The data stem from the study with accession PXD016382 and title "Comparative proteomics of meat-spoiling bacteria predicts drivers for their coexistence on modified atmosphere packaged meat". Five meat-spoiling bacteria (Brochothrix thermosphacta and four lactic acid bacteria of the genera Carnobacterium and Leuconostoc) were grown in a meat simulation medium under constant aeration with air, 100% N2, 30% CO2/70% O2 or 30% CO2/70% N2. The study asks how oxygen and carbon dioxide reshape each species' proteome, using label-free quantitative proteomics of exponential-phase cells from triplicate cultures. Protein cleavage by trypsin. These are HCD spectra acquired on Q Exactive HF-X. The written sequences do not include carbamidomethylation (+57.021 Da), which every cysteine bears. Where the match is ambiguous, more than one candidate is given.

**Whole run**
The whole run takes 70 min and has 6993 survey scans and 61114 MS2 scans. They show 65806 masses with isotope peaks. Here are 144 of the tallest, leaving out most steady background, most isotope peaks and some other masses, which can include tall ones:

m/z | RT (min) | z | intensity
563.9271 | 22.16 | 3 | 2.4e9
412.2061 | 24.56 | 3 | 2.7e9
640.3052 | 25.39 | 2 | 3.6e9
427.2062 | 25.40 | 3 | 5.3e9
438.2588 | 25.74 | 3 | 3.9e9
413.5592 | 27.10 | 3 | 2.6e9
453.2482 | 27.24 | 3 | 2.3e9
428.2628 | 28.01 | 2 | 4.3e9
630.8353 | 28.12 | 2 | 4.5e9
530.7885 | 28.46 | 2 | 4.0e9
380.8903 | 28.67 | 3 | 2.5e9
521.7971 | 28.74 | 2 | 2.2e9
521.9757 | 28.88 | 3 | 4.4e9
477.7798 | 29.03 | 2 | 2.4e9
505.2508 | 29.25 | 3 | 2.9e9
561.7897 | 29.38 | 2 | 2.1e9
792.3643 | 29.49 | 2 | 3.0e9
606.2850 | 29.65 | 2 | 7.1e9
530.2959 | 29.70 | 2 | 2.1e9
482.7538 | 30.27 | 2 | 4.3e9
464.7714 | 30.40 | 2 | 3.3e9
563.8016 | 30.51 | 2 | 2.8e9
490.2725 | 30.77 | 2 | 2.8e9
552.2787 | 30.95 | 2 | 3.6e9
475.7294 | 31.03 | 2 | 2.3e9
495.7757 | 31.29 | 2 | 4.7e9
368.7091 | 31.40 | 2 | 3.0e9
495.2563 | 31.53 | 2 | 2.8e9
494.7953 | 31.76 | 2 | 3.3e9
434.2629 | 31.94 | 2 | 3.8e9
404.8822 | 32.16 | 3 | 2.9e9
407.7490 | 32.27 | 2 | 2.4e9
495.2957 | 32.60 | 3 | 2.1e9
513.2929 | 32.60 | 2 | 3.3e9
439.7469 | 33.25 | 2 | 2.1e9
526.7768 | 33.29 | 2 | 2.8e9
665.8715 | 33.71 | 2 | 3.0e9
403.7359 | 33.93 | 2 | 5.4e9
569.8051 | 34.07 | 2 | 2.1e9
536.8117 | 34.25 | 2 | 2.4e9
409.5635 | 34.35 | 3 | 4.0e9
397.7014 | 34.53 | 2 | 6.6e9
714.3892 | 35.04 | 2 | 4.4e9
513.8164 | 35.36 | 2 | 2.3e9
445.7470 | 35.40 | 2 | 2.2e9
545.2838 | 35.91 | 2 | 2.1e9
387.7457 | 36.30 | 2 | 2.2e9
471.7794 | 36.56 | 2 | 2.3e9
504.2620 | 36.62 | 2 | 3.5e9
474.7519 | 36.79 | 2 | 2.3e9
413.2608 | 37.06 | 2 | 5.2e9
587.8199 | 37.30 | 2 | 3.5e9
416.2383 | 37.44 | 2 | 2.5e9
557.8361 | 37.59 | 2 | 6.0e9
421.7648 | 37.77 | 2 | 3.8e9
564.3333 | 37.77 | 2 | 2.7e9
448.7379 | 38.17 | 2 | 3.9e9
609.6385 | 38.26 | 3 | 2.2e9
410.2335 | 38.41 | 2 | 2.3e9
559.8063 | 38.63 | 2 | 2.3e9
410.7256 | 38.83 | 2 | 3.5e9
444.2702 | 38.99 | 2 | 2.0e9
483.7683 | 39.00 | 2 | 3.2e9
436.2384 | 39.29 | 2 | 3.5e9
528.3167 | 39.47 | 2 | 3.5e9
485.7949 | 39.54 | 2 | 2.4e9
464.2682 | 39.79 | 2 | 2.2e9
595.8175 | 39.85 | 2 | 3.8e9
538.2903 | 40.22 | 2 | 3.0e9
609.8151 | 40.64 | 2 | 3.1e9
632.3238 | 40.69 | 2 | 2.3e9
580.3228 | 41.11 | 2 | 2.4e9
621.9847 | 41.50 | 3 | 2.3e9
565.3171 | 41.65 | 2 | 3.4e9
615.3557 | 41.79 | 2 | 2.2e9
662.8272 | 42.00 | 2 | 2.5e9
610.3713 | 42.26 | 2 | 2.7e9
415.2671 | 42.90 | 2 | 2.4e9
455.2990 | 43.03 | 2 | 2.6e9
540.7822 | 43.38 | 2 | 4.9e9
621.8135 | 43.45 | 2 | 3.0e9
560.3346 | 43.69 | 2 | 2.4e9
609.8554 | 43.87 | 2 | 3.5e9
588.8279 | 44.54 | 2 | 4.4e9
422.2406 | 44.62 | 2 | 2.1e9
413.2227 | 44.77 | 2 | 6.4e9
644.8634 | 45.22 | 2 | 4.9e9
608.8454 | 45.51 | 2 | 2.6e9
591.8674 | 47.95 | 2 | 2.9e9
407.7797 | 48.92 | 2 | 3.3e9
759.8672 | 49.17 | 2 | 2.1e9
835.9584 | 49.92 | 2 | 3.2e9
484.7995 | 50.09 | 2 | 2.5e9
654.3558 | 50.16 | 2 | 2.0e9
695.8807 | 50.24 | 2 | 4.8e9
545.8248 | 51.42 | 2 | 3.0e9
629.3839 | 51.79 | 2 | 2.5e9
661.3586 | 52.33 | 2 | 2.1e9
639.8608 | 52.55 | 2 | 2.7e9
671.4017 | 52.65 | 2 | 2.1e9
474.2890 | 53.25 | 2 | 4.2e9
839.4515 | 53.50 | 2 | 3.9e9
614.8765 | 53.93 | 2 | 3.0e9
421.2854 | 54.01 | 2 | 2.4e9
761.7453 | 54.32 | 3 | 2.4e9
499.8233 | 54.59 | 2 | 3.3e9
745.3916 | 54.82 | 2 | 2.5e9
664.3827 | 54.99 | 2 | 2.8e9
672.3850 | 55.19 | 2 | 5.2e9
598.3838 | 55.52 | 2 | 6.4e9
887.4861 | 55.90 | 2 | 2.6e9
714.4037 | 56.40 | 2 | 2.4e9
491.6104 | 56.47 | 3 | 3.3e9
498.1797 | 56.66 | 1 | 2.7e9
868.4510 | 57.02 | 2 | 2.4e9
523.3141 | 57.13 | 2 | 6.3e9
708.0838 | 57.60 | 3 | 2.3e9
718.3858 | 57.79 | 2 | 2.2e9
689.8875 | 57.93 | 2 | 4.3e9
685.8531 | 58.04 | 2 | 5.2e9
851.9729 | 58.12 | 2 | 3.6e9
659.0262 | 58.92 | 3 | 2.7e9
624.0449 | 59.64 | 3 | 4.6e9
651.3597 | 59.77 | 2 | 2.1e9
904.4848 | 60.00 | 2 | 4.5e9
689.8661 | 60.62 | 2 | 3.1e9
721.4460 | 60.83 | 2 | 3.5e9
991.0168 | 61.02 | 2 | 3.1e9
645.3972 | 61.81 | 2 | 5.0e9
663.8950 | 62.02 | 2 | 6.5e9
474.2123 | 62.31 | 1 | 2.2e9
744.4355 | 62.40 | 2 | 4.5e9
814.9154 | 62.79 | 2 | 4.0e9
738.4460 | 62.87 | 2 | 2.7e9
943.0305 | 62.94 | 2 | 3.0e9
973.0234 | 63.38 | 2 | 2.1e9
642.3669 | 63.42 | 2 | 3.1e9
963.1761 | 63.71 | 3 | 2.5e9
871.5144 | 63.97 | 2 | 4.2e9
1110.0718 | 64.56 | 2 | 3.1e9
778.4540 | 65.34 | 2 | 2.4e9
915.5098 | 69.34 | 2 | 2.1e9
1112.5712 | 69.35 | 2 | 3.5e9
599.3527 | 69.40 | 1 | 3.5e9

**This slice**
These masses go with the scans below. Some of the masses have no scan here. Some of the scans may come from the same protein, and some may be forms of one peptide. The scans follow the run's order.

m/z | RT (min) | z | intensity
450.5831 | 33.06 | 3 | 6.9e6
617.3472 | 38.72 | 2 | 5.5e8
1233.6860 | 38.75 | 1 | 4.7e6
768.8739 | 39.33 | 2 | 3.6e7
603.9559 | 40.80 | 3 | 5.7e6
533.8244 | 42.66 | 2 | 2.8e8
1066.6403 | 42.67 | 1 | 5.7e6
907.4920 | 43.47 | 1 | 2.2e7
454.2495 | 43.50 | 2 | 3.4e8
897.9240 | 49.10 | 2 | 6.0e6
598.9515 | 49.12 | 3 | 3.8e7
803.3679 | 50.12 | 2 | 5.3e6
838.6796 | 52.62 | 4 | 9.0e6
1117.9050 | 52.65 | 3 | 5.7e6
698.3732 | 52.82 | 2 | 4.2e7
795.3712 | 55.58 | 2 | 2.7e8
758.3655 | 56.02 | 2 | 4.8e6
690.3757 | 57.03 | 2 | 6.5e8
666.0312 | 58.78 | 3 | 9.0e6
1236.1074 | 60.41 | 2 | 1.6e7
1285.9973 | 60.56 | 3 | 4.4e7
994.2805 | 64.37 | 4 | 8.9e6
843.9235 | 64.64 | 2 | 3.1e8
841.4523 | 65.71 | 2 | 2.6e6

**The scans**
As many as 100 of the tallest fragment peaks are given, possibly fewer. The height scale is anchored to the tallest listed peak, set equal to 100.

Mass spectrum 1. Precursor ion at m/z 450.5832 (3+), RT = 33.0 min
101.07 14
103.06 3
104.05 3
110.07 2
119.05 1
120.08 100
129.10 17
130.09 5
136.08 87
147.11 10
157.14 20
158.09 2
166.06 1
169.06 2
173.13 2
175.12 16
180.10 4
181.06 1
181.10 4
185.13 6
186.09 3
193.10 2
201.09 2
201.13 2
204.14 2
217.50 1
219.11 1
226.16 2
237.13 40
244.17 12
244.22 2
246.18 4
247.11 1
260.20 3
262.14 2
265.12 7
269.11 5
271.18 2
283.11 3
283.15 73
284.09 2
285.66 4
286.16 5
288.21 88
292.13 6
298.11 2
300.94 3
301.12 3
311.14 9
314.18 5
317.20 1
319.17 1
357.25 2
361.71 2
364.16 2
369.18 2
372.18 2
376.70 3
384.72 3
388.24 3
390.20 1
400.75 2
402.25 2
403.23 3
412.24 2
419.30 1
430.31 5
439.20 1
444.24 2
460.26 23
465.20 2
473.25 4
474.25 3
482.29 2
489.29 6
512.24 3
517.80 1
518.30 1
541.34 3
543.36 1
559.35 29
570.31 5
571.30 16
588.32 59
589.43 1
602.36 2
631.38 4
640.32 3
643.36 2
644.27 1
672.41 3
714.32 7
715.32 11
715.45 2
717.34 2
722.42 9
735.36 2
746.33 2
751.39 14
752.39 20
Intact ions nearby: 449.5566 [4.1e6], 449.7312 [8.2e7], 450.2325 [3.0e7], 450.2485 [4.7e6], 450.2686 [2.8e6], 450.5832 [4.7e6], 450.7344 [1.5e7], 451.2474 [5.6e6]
What each peak is: imm Y (136.08), y1-H2O (129.10), a1 (101.07), y2 (244.17), y1 (147.11), y1-NH3 (130.09), y6 (672.41), prec-H2O³⁺ (444.24), b3-NH3 (298.11), y2-H2O (226.16), y3 (357.25), y7²⁺ (400.75), y8²⁺ (482.29), y9²⁺ (517.80), y5 (543.36)
Peptide: QDAAYKESVLPK at M+1 (prob. 0.80); or something unlisted (prob. 0.20)
Protein: Transketolase (tkt, A0AAW8R8E8), if the peptide is right

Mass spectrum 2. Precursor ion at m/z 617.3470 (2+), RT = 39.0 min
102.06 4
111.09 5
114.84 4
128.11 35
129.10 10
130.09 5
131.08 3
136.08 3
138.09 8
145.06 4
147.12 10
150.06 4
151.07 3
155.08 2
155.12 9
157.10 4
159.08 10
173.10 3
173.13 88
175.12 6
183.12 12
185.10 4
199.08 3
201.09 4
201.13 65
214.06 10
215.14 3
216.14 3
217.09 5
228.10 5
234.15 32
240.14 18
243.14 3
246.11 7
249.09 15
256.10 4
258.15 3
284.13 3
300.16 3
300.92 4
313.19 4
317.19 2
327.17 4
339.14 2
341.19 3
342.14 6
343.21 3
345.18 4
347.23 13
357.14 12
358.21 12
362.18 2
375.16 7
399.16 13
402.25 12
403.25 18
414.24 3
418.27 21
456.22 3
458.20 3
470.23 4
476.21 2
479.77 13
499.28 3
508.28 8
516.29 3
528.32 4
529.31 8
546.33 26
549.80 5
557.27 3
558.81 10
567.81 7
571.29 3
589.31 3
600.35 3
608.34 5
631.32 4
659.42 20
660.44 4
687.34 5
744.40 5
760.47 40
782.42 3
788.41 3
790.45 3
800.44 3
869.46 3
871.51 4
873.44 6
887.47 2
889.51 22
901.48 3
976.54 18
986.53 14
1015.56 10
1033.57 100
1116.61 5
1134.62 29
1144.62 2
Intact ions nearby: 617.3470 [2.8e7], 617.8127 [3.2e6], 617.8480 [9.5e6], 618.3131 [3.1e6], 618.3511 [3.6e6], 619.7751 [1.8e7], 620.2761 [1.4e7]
What each peak is: y10 (1033.57), a2 (173.13), b2 (201.13), y7 (760.47), y2 (234.15), y11 (1134.62), y5 (546.33), y8 (889.51), y4 (418.27), y6 (659.42), b3-H2O (240.14), y9 (976.54), y9-H2O²⁺ (479.77), y3 (347.23), b2-H2O (183.12), y1 (147.12), internal TG (159.08), y11-H2O²⁺ (558.81), y1-H2O (129.10), y10-H2O (1015.56), y10-H2O²⁺ (508.28), y5-NH3 (529.31), internal TGSE (375.16), y11²⁺ (567.81), internal TGS (246.11), internal TGS-H2O (228.10), y11-H2O (1116.61), prec-H2O²⁺ (608.34), internal SE (217.09), y1-NH3 (130.09), b4-H2O (327.17), y5-H2O (528.32), imm E (102.06), internal IQA (313.19), b4 (345.18), internal GS (145.06), internal TIQA (414.24), b5-H2O (456.22), internal TI (215.14), internal TG-CO (131.08), b3 (258.15), b9-H2O (869.46), y2-H2O (216.14), internal SE-H2O (199.08), a4 (317.19)
Peptide: VTGSETIQALSK (prob. 0.99)
Protein: Transketolase (tkt, A0AAW8R8E8)
Probable second peptide in the scan: TM(+15.99)IELDGTPNK (2+, m/z 617.81): b2 (249.09), y3 (358.21), b3 (362.18), y5 (516.29), y7 (744.40), y8 (873.44), y9 (986.53)

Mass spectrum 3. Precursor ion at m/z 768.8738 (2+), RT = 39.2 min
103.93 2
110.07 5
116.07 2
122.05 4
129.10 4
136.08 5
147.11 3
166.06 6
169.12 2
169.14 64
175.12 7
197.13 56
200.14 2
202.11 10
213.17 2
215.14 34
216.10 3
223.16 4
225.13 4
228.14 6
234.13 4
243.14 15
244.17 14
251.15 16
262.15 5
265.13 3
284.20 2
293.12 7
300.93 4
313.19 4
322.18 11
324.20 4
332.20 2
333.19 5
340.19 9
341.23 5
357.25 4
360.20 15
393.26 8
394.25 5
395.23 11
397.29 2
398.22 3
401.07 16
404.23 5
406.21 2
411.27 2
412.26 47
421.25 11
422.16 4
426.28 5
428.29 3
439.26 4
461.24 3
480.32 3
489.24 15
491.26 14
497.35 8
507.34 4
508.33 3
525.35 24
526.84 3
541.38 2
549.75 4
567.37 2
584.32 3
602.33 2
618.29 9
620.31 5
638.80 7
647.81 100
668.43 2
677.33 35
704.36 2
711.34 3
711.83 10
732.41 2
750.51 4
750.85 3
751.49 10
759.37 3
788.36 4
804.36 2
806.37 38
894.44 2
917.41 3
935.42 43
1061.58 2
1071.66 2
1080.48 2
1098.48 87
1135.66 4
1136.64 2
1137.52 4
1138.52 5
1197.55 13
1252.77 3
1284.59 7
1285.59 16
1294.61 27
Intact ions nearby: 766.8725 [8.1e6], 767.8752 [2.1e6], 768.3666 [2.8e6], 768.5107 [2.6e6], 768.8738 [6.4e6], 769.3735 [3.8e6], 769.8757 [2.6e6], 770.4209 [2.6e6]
What each peak is: y12²⁺ (647.81), y10 (1098.48), internal PV-CO (169.14), internal PV (197.13), y9 (935.42), y8 (806.37), y7 (677.33), a2 (215.14), y12 (1294.61), internal PVY (360.20), b2 (243.14), internal PVYE (489.24), y5 (491.26), y11 (1197.55), b4-H2O (421.25), b3-H2O (322.18), internal PVYEE (618.29), b3 (340.19), y1 (175.12), y12-H2O²⁺ (638.80), internal YE (293.12), y3 (333.19), y6 (620.31), y4 (404.23), y2 (262.15), imm Y (136.08), y10²⁺ (549.75), internal YEE (422.16), b4 (439.26), b2-H2O (225.13), y8-H2O (788.36), y9-H2O (917.41), b5-H2O (584.32), b5 (602.33), y10-H2O (1080.48)
Peptide: ELPVYEEGESAASR (prob. 0.99)
Protein: Transketolase (tkt, A0AAW8R8E8)

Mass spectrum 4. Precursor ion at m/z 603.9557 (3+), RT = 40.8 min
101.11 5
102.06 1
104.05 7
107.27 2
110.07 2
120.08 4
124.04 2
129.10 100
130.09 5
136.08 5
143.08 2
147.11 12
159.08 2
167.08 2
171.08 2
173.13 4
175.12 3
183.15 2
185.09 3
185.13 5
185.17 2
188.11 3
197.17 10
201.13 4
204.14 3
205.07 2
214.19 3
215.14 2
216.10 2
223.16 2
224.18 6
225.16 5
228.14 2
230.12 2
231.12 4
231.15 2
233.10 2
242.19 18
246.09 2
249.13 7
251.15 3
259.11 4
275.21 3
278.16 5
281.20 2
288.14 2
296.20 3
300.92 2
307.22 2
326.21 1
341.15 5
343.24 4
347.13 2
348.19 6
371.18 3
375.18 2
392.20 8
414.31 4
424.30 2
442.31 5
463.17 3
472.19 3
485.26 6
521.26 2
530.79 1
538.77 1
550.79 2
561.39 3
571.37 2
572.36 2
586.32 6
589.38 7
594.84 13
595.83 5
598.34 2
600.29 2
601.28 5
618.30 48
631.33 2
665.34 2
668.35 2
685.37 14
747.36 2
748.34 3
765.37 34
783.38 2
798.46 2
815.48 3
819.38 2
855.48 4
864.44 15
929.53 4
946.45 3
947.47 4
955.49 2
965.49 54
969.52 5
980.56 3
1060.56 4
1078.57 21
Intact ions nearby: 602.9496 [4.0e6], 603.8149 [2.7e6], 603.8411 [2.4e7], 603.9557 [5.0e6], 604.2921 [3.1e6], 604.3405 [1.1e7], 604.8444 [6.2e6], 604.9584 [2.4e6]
What each peak is: y1-H2O (129.10), y7 (685.37), y1 (147.11), imm M (104.05), a2 (249.13), y4 (348.19), y5 (485.26), imm K (101.11), y10 (969.52), y1-NH3 (130.09), imm F (120.08), y9 (855.48), b2-H2O (259.11), b4-H2O (463.17), y14²⁺ (665.34), y11²⁺ (550.79), y6 (598.34), y8 (798.46), imm H (110.07), a1 (102.06)
Peptide: EFGM(+15.99)SAAMNGISLHGGSK (prob. 0.90)
Protein: Transketolase (tkt, A0AAW8R8E8)
Probable second peptide in the scan: KLTVFPENMK (2+, m/z 603.84): b2 (242.19), y2 (278.16), b3 (343.24), y3 (392.20), b4 (442.31), b5 (589.38), y5 (618.30), y6 (765.37), b7 (815.48), y7 (864.44), b8 (929.53), y8 (965.49), b9 (1060.56), y9 (1078.57)

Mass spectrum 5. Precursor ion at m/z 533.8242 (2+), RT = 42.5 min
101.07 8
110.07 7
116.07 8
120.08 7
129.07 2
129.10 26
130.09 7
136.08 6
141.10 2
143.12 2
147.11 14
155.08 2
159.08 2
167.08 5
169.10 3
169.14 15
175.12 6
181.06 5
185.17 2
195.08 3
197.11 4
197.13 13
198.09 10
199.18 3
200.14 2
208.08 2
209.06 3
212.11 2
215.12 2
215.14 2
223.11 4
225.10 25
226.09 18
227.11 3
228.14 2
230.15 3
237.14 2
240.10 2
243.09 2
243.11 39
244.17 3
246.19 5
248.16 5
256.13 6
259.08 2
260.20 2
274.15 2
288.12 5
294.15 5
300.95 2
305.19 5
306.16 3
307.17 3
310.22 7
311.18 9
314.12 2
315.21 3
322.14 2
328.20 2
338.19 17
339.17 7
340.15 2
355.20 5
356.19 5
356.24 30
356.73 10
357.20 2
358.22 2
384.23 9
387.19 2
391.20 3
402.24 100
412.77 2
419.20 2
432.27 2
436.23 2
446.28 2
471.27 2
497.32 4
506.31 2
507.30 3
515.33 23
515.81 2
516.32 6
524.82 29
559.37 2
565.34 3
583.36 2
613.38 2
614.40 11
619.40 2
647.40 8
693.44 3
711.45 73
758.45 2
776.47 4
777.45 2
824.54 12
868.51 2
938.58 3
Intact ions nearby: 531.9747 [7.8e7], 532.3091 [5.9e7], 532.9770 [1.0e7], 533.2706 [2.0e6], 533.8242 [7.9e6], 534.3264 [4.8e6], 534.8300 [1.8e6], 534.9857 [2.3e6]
What each peak is: y4 (402.24), y7 (711.45), b2 (243.11), prec-H2O²⁺ (524.82), y1-H2O (129.10), b2-H2O (225.10), y5 (515.33), b2-NH3 (226.09), b3-H2O (338.19), internal PV-CO (169.14), y1 (147.11), internal PV (197.13), y8 (824.54), y6 (614.40), y4-H2O (384.23), a1 (101.07), b6-H2O (647.40), b3-NH3 (339.17), y1-NH3 (130.09), internal PGT (256.13), y3 (305.19), y2 (248.16), y5-H2O (497.32), y7-H2O (693.44), y2-H2O (230.15), internal PVLPGT (565.34), y9 (938.58), b4-NH3 (436.23), internal NL-CO (200.14), internal NL (228.14), a2 (215.12), internal PG (155.08), a3 (328.20), internal GT (159.08), y8²⁺ (412.77)
Peptide: QNLPVLPGTK (prob. 0.99)
Protein: Transketolase (tkt, A0AAW8R8E8)

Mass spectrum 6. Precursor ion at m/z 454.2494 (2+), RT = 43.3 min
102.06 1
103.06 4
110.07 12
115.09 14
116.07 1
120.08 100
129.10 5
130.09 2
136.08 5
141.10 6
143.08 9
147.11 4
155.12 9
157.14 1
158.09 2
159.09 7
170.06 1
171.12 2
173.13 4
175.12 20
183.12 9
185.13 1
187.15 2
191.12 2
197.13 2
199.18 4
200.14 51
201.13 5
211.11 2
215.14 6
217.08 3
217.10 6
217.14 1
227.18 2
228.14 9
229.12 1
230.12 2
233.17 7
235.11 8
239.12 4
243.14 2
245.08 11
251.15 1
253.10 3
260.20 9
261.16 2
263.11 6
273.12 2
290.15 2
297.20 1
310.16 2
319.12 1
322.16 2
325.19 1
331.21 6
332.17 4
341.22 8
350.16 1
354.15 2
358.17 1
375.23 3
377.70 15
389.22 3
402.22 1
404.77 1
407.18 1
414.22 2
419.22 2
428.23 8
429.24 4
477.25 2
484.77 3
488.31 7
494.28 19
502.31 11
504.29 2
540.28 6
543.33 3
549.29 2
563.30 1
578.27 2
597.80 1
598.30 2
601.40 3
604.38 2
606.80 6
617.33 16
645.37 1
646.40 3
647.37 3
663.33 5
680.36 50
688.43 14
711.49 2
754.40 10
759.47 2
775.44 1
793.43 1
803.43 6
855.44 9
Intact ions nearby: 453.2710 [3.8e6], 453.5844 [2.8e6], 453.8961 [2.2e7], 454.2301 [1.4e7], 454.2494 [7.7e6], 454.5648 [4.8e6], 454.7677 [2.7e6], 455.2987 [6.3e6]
What each peak is: a2 (200.14), y5 (680.36), y1 (175.12), y4 (494.28), b2 (228.14), imm W (159.09), y3 (331.21), y5-NH3 (663.33), imm Y (136.08), y5-NH3²⁺ (332.17), y1-NH3 (158.09), y4-NH3 (477.25), b3 (414.22), b2-NH3 (211.11), internal WYG (407.18)
Peptide: NIWYGVR (prob. 0.98)
Protein: Transketolase (tkt, A0AAW8R8E8)
Probable second peptide in the scan: FDELTHDLVDR (3+, m/z 453.90): b2 (263.11), y2 (290.15), y3 (389.22), y4 (502.31), y5 (617.33), y6 (754.40), y7 (855.44)

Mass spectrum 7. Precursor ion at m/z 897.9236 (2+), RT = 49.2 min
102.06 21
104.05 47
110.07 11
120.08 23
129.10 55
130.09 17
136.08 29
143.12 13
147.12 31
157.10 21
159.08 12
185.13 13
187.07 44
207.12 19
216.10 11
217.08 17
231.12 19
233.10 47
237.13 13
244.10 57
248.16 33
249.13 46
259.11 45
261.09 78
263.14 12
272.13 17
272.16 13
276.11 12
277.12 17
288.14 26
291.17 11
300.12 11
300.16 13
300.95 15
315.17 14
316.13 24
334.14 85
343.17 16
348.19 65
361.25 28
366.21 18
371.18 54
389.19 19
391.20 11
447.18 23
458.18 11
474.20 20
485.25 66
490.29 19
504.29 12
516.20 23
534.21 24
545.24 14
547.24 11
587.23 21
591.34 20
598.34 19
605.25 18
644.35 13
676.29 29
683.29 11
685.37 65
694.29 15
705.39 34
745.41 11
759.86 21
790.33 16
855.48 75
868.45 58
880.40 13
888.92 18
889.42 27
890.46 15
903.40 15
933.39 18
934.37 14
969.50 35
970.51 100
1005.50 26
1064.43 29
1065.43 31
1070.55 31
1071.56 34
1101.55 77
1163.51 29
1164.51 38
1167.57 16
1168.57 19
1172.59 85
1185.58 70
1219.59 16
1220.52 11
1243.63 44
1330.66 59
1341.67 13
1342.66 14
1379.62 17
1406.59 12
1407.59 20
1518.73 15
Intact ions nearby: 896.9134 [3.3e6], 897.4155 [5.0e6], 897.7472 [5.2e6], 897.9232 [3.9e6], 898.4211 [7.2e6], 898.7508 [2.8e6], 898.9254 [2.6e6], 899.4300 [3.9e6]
Compared with scan 4, this peptide measures about 15.01 Da lighter. The peaks in common include scan 4's y1, y4, y5, y6, y7 and y9.
What each peak is: y10 (970.51), b3 (334.14), y12 (1172.59), y11 (1101.55), y9 (855.48), y5 (485.25), y4 (348.19), y7 (685.37), y14 (1330.66), y1-H2O (129.10), imm M (104.05), a2 (249.13), b2-H2O (259.11), y13 (1243.63), y1 (147.12), b7-H2O (676.29), prec-H2O²⁺ M+1 (889.42), b3-H2O (316.13), b5-H2O (534.21), b4-H2O (447.18), imm F (120.08), a1 (102.06), y16²⁺ (759.86), y6 (598.34), b6-H2O (605.25), prec-H2O²⁺ (888.92), y1-NH3 (130.09), b2 (277.12), b7 (694.29), y16 (1518.73), internal SA (159.08), internal GMS (276.11), imm H (110.07), y3 (291.17)
Peptide: EFGMSAAMN(+0.98)GISLHGGSK (prob. 0.99)
Protein: Transketolase (tkt, A0AAW8R8E8)

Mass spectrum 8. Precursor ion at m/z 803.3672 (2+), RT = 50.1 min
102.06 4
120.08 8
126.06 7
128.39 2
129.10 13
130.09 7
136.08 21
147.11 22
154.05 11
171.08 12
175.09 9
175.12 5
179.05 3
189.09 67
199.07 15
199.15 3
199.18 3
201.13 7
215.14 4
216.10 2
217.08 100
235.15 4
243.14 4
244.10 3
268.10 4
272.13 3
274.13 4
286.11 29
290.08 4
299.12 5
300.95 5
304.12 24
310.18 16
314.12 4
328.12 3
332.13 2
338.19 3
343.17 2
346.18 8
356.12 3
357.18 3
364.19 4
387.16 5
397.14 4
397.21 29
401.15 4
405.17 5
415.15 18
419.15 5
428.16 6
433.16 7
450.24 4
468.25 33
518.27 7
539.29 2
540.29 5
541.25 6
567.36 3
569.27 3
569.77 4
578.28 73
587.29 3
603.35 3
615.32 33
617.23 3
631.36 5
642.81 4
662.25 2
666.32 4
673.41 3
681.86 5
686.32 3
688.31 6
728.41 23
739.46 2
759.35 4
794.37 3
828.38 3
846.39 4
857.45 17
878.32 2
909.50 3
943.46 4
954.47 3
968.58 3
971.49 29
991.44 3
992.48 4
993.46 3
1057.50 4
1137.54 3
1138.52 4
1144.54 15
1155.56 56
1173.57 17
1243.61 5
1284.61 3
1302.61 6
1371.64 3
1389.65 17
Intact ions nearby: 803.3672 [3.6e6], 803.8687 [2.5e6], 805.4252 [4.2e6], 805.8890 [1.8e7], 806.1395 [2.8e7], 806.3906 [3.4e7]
What each peak is: b2 (217.08), y9-H2O²⁺ (578.28), a2 (189.09), y9-H2O (1155.56), y4 (468.25), y5 (615.32), y8 (971.49), b3-H2O (286.11), y3 (397.21), b3 (304.12), y6 (728.41), y1 (147.11), imm Y (136.08), b4-H2O (415.15), y9 (1173.57), y7 (857.45), y11 (1389.65), y2 (310.18), b2-H2O (199.07), y1-H2O (129.10), imm F (120.08), b4 (433.16), y1-NH3 (130.09), y10 (1302.61), imm E (102.06), internal EW(+15.99)-H2O (314.12), y10-H2O²⁺ (642.81), y4-H2O (450.24), internal EL-CO (215.14), internal EL (243.14), internal NE (244.10), y11-H2O (1371.64), y11-H2O²⁺ (686.32), y8-NH3 (954.47), internal NEL (357.18), y10-H2O (1284.61), b5-H2O (617.23), prec-H2O²⁺ (794.37), y9²⁺ (587.29), internal NE-CO (216.10), internal EW(+15.99) (332.13), b7 (878.32)
Peptide: SESEW(+15.99)NELFASYK (prob. 0.90)
Protein: Transketolase (tkt, A0AAW8R8E8)

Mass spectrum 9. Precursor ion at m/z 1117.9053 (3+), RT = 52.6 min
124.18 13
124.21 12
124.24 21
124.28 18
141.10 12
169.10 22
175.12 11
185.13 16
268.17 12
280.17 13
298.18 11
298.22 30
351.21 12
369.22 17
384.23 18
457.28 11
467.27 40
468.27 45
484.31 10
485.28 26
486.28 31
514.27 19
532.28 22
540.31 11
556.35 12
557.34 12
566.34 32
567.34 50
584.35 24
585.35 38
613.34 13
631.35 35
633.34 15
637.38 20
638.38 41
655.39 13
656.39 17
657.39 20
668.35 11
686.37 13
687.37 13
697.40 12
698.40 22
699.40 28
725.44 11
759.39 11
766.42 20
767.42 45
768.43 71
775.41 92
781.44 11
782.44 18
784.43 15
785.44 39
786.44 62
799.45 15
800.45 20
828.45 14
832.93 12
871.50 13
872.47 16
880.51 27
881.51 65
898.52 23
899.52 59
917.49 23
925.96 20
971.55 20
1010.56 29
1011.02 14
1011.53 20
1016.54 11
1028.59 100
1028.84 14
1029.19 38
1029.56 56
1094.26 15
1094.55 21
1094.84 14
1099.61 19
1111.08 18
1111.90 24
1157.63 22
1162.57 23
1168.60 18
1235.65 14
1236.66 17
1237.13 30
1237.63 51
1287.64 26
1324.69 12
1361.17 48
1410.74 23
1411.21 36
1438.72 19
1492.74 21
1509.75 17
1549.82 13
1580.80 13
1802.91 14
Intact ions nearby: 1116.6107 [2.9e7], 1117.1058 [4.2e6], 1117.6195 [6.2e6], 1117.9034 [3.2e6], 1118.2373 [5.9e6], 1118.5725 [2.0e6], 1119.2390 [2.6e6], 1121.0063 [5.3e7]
What each peak is: y9 (1028.59), y14²⁺ (775.41), y23²⁺ M+1 (1237.63), y25²⁺ (1361.17), b6 (631.35), y23²⁺ (1237.13), y24²⁺ (1287.64), prec-H2O³⁺ (1111.90), b22²⁺ (1162.57), b2 (169.10), b5 (532.28), y10 (1157.63), y17²⁺ (925.96), b5-H2O (514.27), y21²⁺ (1111.08), y22²⁺ (1168.60), b4 (369.22), b17 (1802.91), y19²⁺ (1011.02), internal PVT-H2O (280.17), b30-NH3²⁺ (1580.80), b6-H2O (613.34), y14 (1549.82), b4-H2O (351.21), a2 (141.10), b3 (268.17), y15²⁺ (832.93), y1 (175.12), internal PVT (298.18), b9 (1016.54)
Peptide: APVTYVFTHDSIAVGEDGPTHEPVEQLSSLR (prob. 0.90)
Protein: Transketolase (tkt, A0AAW8R8E8)

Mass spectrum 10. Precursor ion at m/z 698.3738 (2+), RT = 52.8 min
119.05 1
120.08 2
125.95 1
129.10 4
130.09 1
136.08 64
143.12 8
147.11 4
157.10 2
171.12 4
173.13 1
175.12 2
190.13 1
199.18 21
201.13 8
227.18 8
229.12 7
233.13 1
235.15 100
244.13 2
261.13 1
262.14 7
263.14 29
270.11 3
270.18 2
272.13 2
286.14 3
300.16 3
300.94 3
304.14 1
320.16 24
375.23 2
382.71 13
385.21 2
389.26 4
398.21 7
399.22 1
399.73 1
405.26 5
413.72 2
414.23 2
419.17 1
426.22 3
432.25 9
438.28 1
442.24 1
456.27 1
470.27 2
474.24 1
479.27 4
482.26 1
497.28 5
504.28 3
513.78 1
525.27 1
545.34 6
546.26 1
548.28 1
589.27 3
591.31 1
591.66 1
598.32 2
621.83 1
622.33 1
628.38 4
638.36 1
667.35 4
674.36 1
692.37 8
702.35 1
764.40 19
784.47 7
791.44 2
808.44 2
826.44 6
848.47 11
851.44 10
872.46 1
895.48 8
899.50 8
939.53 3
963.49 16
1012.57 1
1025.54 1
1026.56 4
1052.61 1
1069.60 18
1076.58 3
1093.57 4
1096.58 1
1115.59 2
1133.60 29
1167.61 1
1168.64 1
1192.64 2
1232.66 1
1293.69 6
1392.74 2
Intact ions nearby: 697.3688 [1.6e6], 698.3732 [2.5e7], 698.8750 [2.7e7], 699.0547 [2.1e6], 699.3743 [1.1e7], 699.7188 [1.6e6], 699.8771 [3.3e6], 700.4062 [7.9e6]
What each peak is: a2 (235.15), imm Y (136.08), b2 (263.14), y11 (1133.60), b3 (320.16), y11-CH4SO (1069.60), y9 (963.49), y8 (848.47), y4 (432.25), y6 (692.37), y9-CH4SO (899.50), internal LD-CO (201.13), internal GL-CO (143.12), y2 (262.14), internal LD (229.12), y8-CH4SO (784.47), y5 (545.34), y6-CH4SO (628.38), internal GL (171.12), y1 (147.11), y1-H2O (129.10), y10 (1076.58), internal GLD (286.14), y7 (791.44), y3 (375.23), internal VG (157.10), internal DGV (272.13), y2-H2O (244.13), internal VGLD (385.21), internal VGL (270.18), y11-H2O (1115.59), y6-H2O (674.36), y1-NH3 (130.09), internal DGVM(+15.99) (419.17), b5 (548.28), internal M(+15.99)L (261.13), internal GVM(+15.99) (304.14)
Peptide: YVGLDGVM(+15.99)LGIDK (prob. 0.99)
Protein: Transketolase (tkt, A0AAW8R8E8)

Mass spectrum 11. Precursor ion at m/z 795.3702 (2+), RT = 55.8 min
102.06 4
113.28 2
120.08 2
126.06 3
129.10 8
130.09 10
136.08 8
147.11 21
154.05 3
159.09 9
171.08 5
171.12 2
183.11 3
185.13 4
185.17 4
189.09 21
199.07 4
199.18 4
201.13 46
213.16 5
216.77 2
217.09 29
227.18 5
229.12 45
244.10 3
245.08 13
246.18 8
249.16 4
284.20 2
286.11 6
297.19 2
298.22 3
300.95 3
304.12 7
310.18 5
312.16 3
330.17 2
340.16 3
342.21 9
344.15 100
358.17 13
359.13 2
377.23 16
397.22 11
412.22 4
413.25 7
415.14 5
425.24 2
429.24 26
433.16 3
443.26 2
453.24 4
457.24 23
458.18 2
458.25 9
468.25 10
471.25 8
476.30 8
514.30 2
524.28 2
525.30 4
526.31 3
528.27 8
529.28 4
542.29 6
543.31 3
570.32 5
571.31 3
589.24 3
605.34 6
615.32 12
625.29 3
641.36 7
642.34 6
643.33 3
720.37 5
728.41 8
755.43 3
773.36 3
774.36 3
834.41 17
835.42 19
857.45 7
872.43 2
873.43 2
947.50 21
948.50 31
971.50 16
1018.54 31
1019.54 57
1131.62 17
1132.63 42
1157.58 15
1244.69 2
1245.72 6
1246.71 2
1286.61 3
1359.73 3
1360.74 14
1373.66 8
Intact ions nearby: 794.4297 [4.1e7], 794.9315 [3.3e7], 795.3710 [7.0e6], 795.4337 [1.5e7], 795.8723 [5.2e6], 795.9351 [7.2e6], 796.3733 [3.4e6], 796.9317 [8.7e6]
Compared with scan 8, this peptide measures about 15.99 Da lighter. Shared peaks include scan 8's y1, y2, y3, y4, y5, y6, y7 and y8. Shifted by that mass: that scan's y9 to 1157.58, y10 to 1286.61, y11 to 1373.66.
What each peak is: b2 (217.09), a2 (189.09), y1 (147.11), y8 (971.50), y9 (1157.58), y5 (615.32), y3 (397.22), y4 (468.25), y1-NH3 (130.09), imm W (159.09), y6 (728.41), y11 (1373.66), imm Y (136.08), y1-H2O (129.10), y7 (857.45), b3 (304.12), b3-H2O (286.11), y2 (310.18), imm E (102.06), b2-H2O (199.07), b4 (433.16), y10 (1286.61), imm F (120.08)
Peptide: SESEWNELFASYK (prob. 0.99)
Protein: Transketolase (tkt, A0AAW8R8E8)
Probable second peptide in the scan: VEDILALNDEVMVK (2+, m/z 794.43): b2 (229.12), y2 (246.18), b3 (344.15), y3 (377.23), b4 (457.24), y4 (476.30), b5 (570.32), y5 (605.34), b6 (641.36), y6 (720.37), y7 (834.41), y8 (947.50), y9 (1018.54), y10 (1131.62), y12 (1359.73)

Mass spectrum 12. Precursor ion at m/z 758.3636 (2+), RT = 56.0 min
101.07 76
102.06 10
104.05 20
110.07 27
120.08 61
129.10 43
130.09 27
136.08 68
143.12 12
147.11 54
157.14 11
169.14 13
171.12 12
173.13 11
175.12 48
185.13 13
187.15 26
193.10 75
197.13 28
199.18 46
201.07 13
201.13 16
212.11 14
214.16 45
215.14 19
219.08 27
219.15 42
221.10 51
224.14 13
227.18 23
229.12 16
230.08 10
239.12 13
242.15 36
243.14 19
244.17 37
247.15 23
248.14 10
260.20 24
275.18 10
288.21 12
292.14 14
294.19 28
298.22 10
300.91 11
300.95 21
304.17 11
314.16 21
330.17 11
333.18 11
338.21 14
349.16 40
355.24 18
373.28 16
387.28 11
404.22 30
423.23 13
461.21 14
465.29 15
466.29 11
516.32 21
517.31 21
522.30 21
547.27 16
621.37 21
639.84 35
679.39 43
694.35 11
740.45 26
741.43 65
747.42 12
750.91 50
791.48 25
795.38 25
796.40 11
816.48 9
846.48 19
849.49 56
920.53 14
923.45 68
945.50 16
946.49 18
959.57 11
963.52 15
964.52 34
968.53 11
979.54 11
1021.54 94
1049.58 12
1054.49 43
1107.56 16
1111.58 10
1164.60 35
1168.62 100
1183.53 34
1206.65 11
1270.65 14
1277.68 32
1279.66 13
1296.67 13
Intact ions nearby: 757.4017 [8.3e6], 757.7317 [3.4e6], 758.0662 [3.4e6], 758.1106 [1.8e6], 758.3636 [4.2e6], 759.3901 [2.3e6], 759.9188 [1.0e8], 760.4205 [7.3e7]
What each peak is: y8 (923.45), imm F (120.08), y1 (175.12), y9 (1054.49), y10 (1183.53), b2 (219.08), y6 (795.38), b3-H2O (314.16), imm M (104.05), y4 (547.27), b4 (461.21), b2-H2O (201.07), y5 (694.35), a3 (304.17), imm E (102.06)
Peptide: MSIEMGATFGWER at M+1 (prob. 0.90)
Protein: Transketolase (tkt, A0AAW8R8E8)

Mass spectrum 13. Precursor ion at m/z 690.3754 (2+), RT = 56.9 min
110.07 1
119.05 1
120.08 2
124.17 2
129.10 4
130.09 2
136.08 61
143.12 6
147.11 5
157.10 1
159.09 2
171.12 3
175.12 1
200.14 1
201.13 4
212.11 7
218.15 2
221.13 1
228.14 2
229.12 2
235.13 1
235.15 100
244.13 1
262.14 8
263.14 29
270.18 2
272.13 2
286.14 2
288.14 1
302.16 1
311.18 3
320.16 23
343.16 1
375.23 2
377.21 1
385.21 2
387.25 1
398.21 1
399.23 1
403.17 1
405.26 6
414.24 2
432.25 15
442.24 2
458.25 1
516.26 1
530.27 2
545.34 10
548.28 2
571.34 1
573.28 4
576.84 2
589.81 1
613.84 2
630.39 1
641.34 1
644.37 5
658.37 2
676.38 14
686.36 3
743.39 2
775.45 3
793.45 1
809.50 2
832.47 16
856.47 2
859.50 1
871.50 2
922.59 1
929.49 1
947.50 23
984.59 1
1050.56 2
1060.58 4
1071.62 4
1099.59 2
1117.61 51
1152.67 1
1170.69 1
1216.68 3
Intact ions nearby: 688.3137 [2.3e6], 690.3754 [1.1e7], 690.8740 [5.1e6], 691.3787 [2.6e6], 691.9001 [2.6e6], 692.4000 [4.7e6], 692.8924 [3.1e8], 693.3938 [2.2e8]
Against scan 10, this peptide measures about 16.00 Da lighter. Shared peaks include that scan's b2, b3, b5, y1, y2, y3, y4 and y5. Moved by the same mass: that scan's y6 to 676.38, y7 to 775.45, y8 to 832.47, y9 to 947.50, y10 to 1060.58.
What each peak is: a2 (235.15), imm Y (136.08), y11 (1117.61), b2 (263.14), b3 (320.16), y9 (947.50), y8 (832.47), y4 (432.25), y6 (676.38), y5 (545.34), y2 (262.14), internal GL-CO (143.12), y1 (147.11), y1-H2O (129.10), internal LD-CO (201.13), y10 (1060.58), internal GL (171.12), b7-H2O (686.36), y12 (1216.68), y7 (775.45), internal GLD (286.14), y3 (375.23), internal LD (229.12), y1-NH3 (130.09), y4-H2O (414.24), b5-H2O (530.27), y11-H2O (1099.59), y6-H2O (658.37), internal VGLD (385.21), internal DGV (272.13), internal VGL (270.18), b5 (548.28), internal LGID (399.23), b3-H2O (302.16), internal GVM (288.14), y2-H2O (244.13), internal DGVM (403.17), internal VG (157.10), internal GLDG (343.16), y9-H2O (929.49)
Peptide: YVGLDGVMLGIDK (prob. 0.99)
Protein: Transketolase (tkt, A0AAW8R8E8)

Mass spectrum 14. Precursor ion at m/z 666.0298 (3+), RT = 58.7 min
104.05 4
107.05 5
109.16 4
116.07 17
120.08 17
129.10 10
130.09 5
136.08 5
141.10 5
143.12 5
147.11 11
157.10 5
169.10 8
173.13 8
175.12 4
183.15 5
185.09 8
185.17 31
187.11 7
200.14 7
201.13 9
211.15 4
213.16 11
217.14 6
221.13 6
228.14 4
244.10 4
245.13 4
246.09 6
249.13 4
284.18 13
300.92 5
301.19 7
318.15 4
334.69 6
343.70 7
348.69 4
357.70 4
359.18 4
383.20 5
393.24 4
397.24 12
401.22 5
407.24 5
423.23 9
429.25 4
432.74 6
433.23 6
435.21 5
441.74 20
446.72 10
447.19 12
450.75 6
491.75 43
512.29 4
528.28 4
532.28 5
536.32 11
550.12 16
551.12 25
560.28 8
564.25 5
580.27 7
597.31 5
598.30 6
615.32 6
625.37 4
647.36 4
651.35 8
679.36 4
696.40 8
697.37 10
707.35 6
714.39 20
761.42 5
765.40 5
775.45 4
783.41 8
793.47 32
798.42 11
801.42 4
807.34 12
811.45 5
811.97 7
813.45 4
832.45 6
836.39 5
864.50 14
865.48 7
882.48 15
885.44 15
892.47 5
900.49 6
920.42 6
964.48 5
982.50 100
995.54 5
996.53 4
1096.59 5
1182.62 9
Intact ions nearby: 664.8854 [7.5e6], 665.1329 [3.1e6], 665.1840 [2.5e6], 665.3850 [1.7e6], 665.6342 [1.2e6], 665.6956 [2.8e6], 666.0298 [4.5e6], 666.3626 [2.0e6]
What each peak is: y8 (982.50), y8²⁺ (491.75), b9-H2O²⁺ (441.74), b7 (714.39), imm F (120.08), y7 (885.44), b9-H2O (882.48), internal PSFD (447.19), y1 (147.11), y6 (798.42), y4 (536.32), b7-NH3 (697.37), y1-H2O (129.10), y3 (423.23), y10 (1182.62), internal PSFDL (560.28), y5 (651.35), b6 (615.32), internal PSFDLF (707.35), b9²⁺ (450.75), b9 (900.49), y15-H2O²⁺ (832.45), b6-NH3 (598.30), b8²⁺ (407.24), b6-H2O (597.31), y8-H2O (964.48), y1-NH3 (130.09), b5 (528.28), b8 (813.45), b7²⁺ (357.70), b7-H2O²⁺ (348.69)
Peptide: QGKDVSVVSLPSFDLFEK at M+1 (prob. 0.99)
Protein: Transketolase (tkt, A0AAW8R8E8)

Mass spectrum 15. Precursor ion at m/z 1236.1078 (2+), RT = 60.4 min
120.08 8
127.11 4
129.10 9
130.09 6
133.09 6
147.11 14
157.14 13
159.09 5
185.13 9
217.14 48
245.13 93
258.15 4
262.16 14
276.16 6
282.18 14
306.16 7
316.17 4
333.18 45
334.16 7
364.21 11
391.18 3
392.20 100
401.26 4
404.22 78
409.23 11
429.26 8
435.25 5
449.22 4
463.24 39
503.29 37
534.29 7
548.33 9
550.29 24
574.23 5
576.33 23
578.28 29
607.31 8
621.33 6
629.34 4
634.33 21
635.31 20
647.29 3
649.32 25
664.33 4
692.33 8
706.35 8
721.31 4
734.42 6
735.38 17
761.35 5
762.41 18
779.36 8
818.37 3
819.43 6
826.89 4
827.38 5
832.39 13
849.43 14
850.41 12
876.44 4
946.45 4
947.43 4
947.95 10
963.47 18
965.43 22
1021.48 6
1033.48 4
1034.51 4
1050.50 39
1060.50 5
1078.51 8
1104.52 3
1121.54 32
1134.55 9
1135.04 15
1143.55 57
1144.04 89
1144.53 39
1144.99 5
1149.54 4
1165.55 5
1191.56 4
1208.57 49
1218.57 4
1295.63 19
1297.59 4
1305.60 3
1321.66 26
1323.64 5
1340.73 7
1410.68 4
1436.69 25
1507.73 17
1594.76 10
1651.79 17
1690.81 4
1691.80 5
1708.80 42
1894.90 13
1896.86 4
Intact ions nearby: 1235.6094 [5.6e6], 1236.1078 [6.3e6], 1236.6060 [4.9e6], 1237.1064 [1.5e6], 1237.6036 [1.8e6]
What each peak is: internal PFF (392.20), internal PF (245.13), y22²⁺ M+1 (1144.04), y4 (404.22), y22²⁺ (1143.55), y12 (1208.57), internal PF-CO (217.14), y3 (333.18), y18 (1708.80), y10 (1050.50), y5 (503.29), y11 (1121.54), internal PFFW (578.28), y13 (1321.66), y14 (1436.69), b5 (576.33), y6 (634.33), internal PFFWG (635.31), b6 (762.41), b15 (1507.73), y17 (1651.79), y7 (735.38), y22-NH3²⁺ (1135.04), y1 (147.11), y8 (849.43), b3 (282.18), y19 (1894.90), a2 (157.14), y16 (1594.76), y19²⁺ (947.95), y1-H2O (129.10), y22-H2O²⁺ (1134.55), a5 (548.33), b2 (185.13), imm F (120.08), internal PFFWGG (692.33), b4 (429.26), internal FW-CO (306.16), internal FW (334.16), y20²⁺ (1021.48), y1-NH3 (130.09), b7 (819.43), y2 (276.16), imm W (159.09), y12-NH3 (1191.56), y2-H2O (258.15), a4 (401.26), y10-NH3 (1033.48), b11 (1149.54), internal FWG (391.18)
Peptide: AIPFFWGGSADLSASNNTMVAGEK at M+1 (prob. 0.99)
Protein: Transketolase (tkt, A0AAW8R8E8)

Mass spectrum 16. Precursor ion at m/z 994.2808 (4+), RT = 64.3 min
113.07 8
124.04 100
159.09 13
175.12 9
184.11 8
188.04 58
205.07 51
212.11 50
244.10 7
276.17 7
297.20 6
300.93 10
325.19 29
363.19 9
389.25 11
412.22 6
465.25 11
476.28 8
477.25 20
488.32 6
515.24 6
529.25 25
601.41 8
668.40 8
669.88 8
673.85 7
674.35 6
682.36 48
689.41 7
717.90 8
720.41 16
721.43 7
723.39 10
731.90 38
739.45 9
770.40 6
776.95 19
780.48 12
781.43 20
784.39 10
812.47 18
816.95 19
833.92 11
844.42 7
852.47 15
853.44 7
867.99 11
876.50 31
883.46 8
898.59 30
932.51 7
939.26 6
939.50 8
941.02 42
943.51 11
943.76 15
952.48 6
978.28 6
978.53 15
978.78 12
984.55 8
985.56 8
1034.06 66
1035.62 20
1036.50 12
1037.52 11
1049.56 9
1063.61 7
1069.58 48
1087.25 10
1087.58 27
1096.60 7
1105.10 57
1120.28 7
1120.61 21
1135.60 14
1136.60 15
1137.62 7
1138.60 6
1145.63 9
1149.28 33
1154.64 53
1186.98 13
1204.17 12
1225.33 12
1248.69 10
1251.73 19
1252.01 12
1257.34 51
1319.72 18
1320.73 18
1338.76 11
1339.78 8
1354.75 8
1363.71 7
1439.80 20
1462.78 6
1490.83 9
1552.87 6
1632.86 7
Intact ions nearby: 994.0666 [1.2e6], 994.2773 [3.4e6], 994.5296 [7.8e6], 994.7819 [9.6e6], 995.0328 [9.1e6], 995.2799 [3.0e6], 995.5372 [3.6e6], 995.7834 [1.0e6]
What each peak is: y18²⁺ (1034.06), y20²⁺ (1105.10), y21²⁺ (1154.64), b2 (205.07), y35³⁺ (1257.34), internal PN (212.11), y19²⁺ (1069.58), y17²⁺ (941.02), y32³⁺ (1149.28), y16²⁺ (876.50), y8 (898.59), internal PNL (325.19), y30³⁺ M+1 (1087.58), b5 (529.25), y31³⁺ M+1 (1120.61), y13 (1439.80), y14²⁺ (776.95), y11 (1251.73), y12-H2O (1320.73), y15²⁺ (812.47), y13²⁺ (720.41), b11-NH3 M+1 (1136.60), prec-CH4SO⁴⁺ M+1 (978.53), b11-NH3 (1135.60), y33³⁺ (1186.98), imm W (159.09), y22²⁺ (1204.17), prec-CH4SO⁴⁺ M+2 (978.78), b5-CH4SO (465.25), y3 (389.25), y12 (1338.76), y16-NH3²⁺ (867.99), b16²⁺ (833.92), y30³⁺ (1087.25), b15²⁺ (784.39), y29³⁺ (1049.56), y1 (175.12), y21-H2O²⁺ (1145.63), b17²⁺ (883.46), y5 (601.41), b9 M+1 (985.56), internal PN-CO (184.11), b9 (984.55), y12²⁺ (669.88), internal NE (244.10), y17-NH3²⁺ (932.51), y31³⁺ (1120.28), y2 (276.17), y4 (488.32), prec-CH4SO⁴⁺ (978.28)
Peptide: GM(+15.99)PNLSVIRPADGNEVVAAWEQAITSTDHPTVLVLTR (prob. 0.99)
Protein: Transketolase (tkt, A0AAW8R8E8)

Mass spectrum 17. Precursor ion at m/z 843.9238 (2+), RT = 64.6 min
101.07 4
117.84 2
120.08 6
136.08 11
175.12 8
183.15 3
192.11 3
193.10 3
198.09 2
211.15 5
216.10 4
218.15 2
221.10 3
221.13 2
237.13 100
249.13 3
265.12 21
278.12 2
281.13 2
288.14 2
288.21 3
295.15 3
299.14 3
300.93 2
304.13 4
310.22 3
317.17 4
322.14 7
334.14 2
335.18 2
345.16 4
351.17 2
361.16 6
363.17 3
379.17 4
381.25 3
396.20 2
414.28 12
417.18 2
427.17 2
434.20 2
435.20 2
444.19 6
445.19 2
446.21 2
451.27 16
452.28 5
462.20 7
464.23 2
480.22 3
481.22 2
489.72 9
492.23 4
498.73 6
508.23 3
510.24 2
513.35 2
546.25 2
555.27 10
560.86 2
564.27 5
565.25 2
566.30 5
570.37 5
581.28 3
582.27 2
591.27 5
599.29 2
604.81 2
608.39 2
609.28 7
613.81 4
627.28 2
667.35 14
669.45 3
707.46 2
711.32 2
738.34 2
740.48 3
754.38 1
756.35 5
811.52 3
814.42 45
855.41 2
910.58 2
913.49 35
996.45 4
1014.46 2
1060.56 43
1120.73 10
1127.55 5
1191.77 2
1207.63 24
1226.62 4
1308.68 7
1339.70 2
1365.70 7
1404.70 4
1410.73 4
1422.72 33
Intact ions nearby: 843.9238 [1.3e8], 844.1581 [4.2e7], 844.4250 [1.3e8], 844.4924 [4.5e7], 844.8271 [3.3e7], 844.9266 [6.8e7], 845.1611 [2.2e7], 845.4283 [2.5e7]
What each peak is: a2 (237.13), y6 (814.42), y8 (1060.56), y7 (913.49), y12 (1422.72), y9 (1207.63), b2 (265.12), y3 (451.27), y5 (667.35), imm Y (136.08), y1 (175.12), y10 (1308.68), b6-H2O (609.28), y11 (1365.70), b3 (322.14), b5-H2O (462.20), imm F (120.08), b4-H2O (361.16), y4 (566.30), b7-H2O (756.35), internal GGT (216.10), b4 (379.17), b3-H2O (304.13), internal TF (249.13), internal FF (295.15), internal GGTF (363.17), internal YG-CO (193.10), internal YG (221.10), y2 (288.21), internal YGG (278.12), b6 (627.28), internal GGT-H2O (198.09), b8-H2O (855.41), a6 (599.29), a4 (351.17), internal TFF (396.20), internal TF-CO (221.13)
Peptide: TYGGTFFVFTDYLR (prob. 0.99)
Protein: Transketolase (tkt, A0AAW8R8E8)
Probable second peptide in the scan: HSTGGVGDTTTLVLAPLVAAVGVPVAK (3+, m/z 844.16): y2 (218.15), y4 (414.28), y5 (513.35), y6 (570.37), b8 (711.32), y10 (910.58), b11 (1014.46), y12 (1120.73), b12 (1127.55), b13 (1226.62), b14 (1339.70), b15 (1410.73)

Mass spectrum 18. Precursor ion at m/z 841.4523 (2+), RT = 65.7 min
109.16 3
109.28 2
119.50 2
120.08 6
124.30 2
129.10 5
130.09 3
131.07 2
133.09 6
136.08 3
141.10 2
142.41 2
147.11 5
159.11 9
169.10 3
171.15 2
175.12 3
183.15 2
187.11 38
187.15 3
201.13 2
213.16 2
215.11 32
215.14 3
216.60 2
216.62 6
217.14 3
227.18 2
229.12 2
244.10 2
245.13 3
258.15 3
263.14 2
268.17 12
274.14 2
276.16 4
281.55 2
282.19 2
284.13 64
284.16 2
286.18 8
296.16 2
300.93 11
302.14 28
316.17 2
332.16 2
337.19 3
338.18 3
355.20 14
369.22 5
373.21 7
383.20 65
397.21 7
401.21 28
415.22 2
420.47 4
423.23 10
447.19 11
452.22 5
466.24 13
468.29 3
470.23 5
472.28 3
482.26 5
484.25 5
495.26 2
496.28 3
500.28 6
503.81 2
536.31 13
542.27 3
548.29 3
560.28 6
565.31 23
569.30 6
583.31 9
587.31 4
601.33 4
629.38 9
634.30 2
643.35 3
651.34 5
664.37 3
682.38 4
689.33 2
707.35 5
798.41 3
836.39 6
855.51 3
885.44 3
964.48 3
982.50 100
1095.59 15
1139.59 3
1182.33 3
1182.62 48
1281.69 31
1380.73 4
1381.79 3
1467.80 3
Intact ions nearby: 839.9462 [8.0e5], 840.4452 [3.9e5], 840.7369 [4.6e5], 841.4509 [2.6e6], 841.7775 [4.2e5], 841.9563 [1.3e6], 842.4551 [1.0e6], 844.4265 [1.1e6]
What each peak is: y8 (982.50), b4-H2O (383.20), b3-H2O (284.13), y10 (1182.62), a2 (187.11), b2 (215.11), y11 (1281.69), b3 (302.14), b4 (401.21), y9 (1095.59), y4 (536.31), internal VSV-H2O (268.17), internal PSFD (447.19), y3 (423.23), internal VSV (286.18), a4 (373.21), b6-H2O (569.30), b5 (500.28), internal PSFDL (560.28), imm F (120.08), b5-H2O (482.26), y1 (147.11), y5 (651.34), internal PSFDLF (707.35), y1-H2O (129.10), y2 (276.16), b6 (587.31), b7-H2O (682.38), y6 (798.41), y13 (1467.80), a5 (472.28), y9²⁺ (548.29), y7 (885.44), y8-H2O (964.48), y1-NH3 (130.09), y2-H2O (258.15), internal SL (201.13), internal DL (229.12), a3 (274.14)
Peptide: DVSVVSLPSFDLFEK (prob. 0.99)
Protein: Transketolase (tkt, A0AAW8R8E8)

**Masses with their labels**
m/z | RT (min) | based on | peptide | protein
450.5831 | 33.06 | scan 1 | QDAAYKESVLPK at M+1 (uncertain) | tkt, if the peptide is right
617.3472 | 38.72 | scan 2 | VTGSETIQALSK | tkt
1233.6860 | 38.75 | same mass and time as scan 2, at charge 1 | VTGSETIQALSK | tkt
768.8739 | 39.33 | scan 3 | ELPVYEEGESAASR | tkt
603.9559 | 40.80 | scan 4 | EFGM(+15.99)SAAMNGISLHGGSK | tkt
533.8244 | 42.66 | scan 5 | QNLPVLPGTK | tkt
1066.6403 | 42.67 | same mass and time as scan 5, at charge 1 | QNLPVLPGTK | tkt
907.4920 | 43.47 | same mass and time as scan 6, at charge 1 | NIWYGVR | tkt
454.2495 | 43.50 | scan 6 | NIWYGVR | tkt
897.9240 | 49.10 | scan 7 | EFGMSAAMN(+0.98)GISLHGGSK | tkt
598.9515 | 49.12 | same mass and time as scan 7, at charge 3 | EFGMSAAMN(+0.98)GISLHGGSK | tkt
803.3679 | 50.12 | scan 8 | SESEW(+15.99)NELFASYK | tkt
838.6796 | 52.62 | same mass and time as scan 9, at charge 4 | APVTYVFTHDSIAVGEDGPTHEPVEQLSSLR | tkt
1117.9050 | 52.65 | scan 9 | APVTYVFTHDSIAVGEDGPTHEPVEQLSSLR | tkt
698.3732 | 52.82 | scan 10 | YVGLDGVM(+15.99)LGIDK | tkt
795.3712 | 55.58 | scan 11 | SESEWNELFASYK | tkt
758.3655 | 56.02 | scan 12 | MSIEMGATFGWER at M+1 | tkt
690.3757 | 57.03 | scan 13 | YVGLDGVMLGIDK | tkt
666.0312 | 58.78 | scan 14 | QGKDVSVVSLPSFDLFEK at M+1 | tkt
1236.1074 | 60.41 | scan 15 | AIPFFWGGSADLSASNNTMVAGEK at M+1 | tkt
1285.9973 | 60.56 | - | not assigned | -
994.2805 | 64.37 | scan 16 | GM(+15.99)PNLSVIRPADGNEVVAAWEQAITSTDHPTVLVLTR | tkt
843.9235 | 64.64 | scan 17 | TYGGTFFVFTDYLR | tkt
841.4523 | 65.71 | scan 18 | DVSVVSLPSFDLFEK | tkt

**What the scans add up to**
- Scans 2, 3, 4, 5, 6, 7, 8, 9, 10, 11, 12, 13, 14, 15, 16, 17 and 18: 14 peptides of Transketolase (tkt, A0AAW8R8E8). These scans cover residues 306-318, 343-392, 403-441, 452-529, 575-592 and 610-635 of its 663 residues. Scan 1 may belong here too.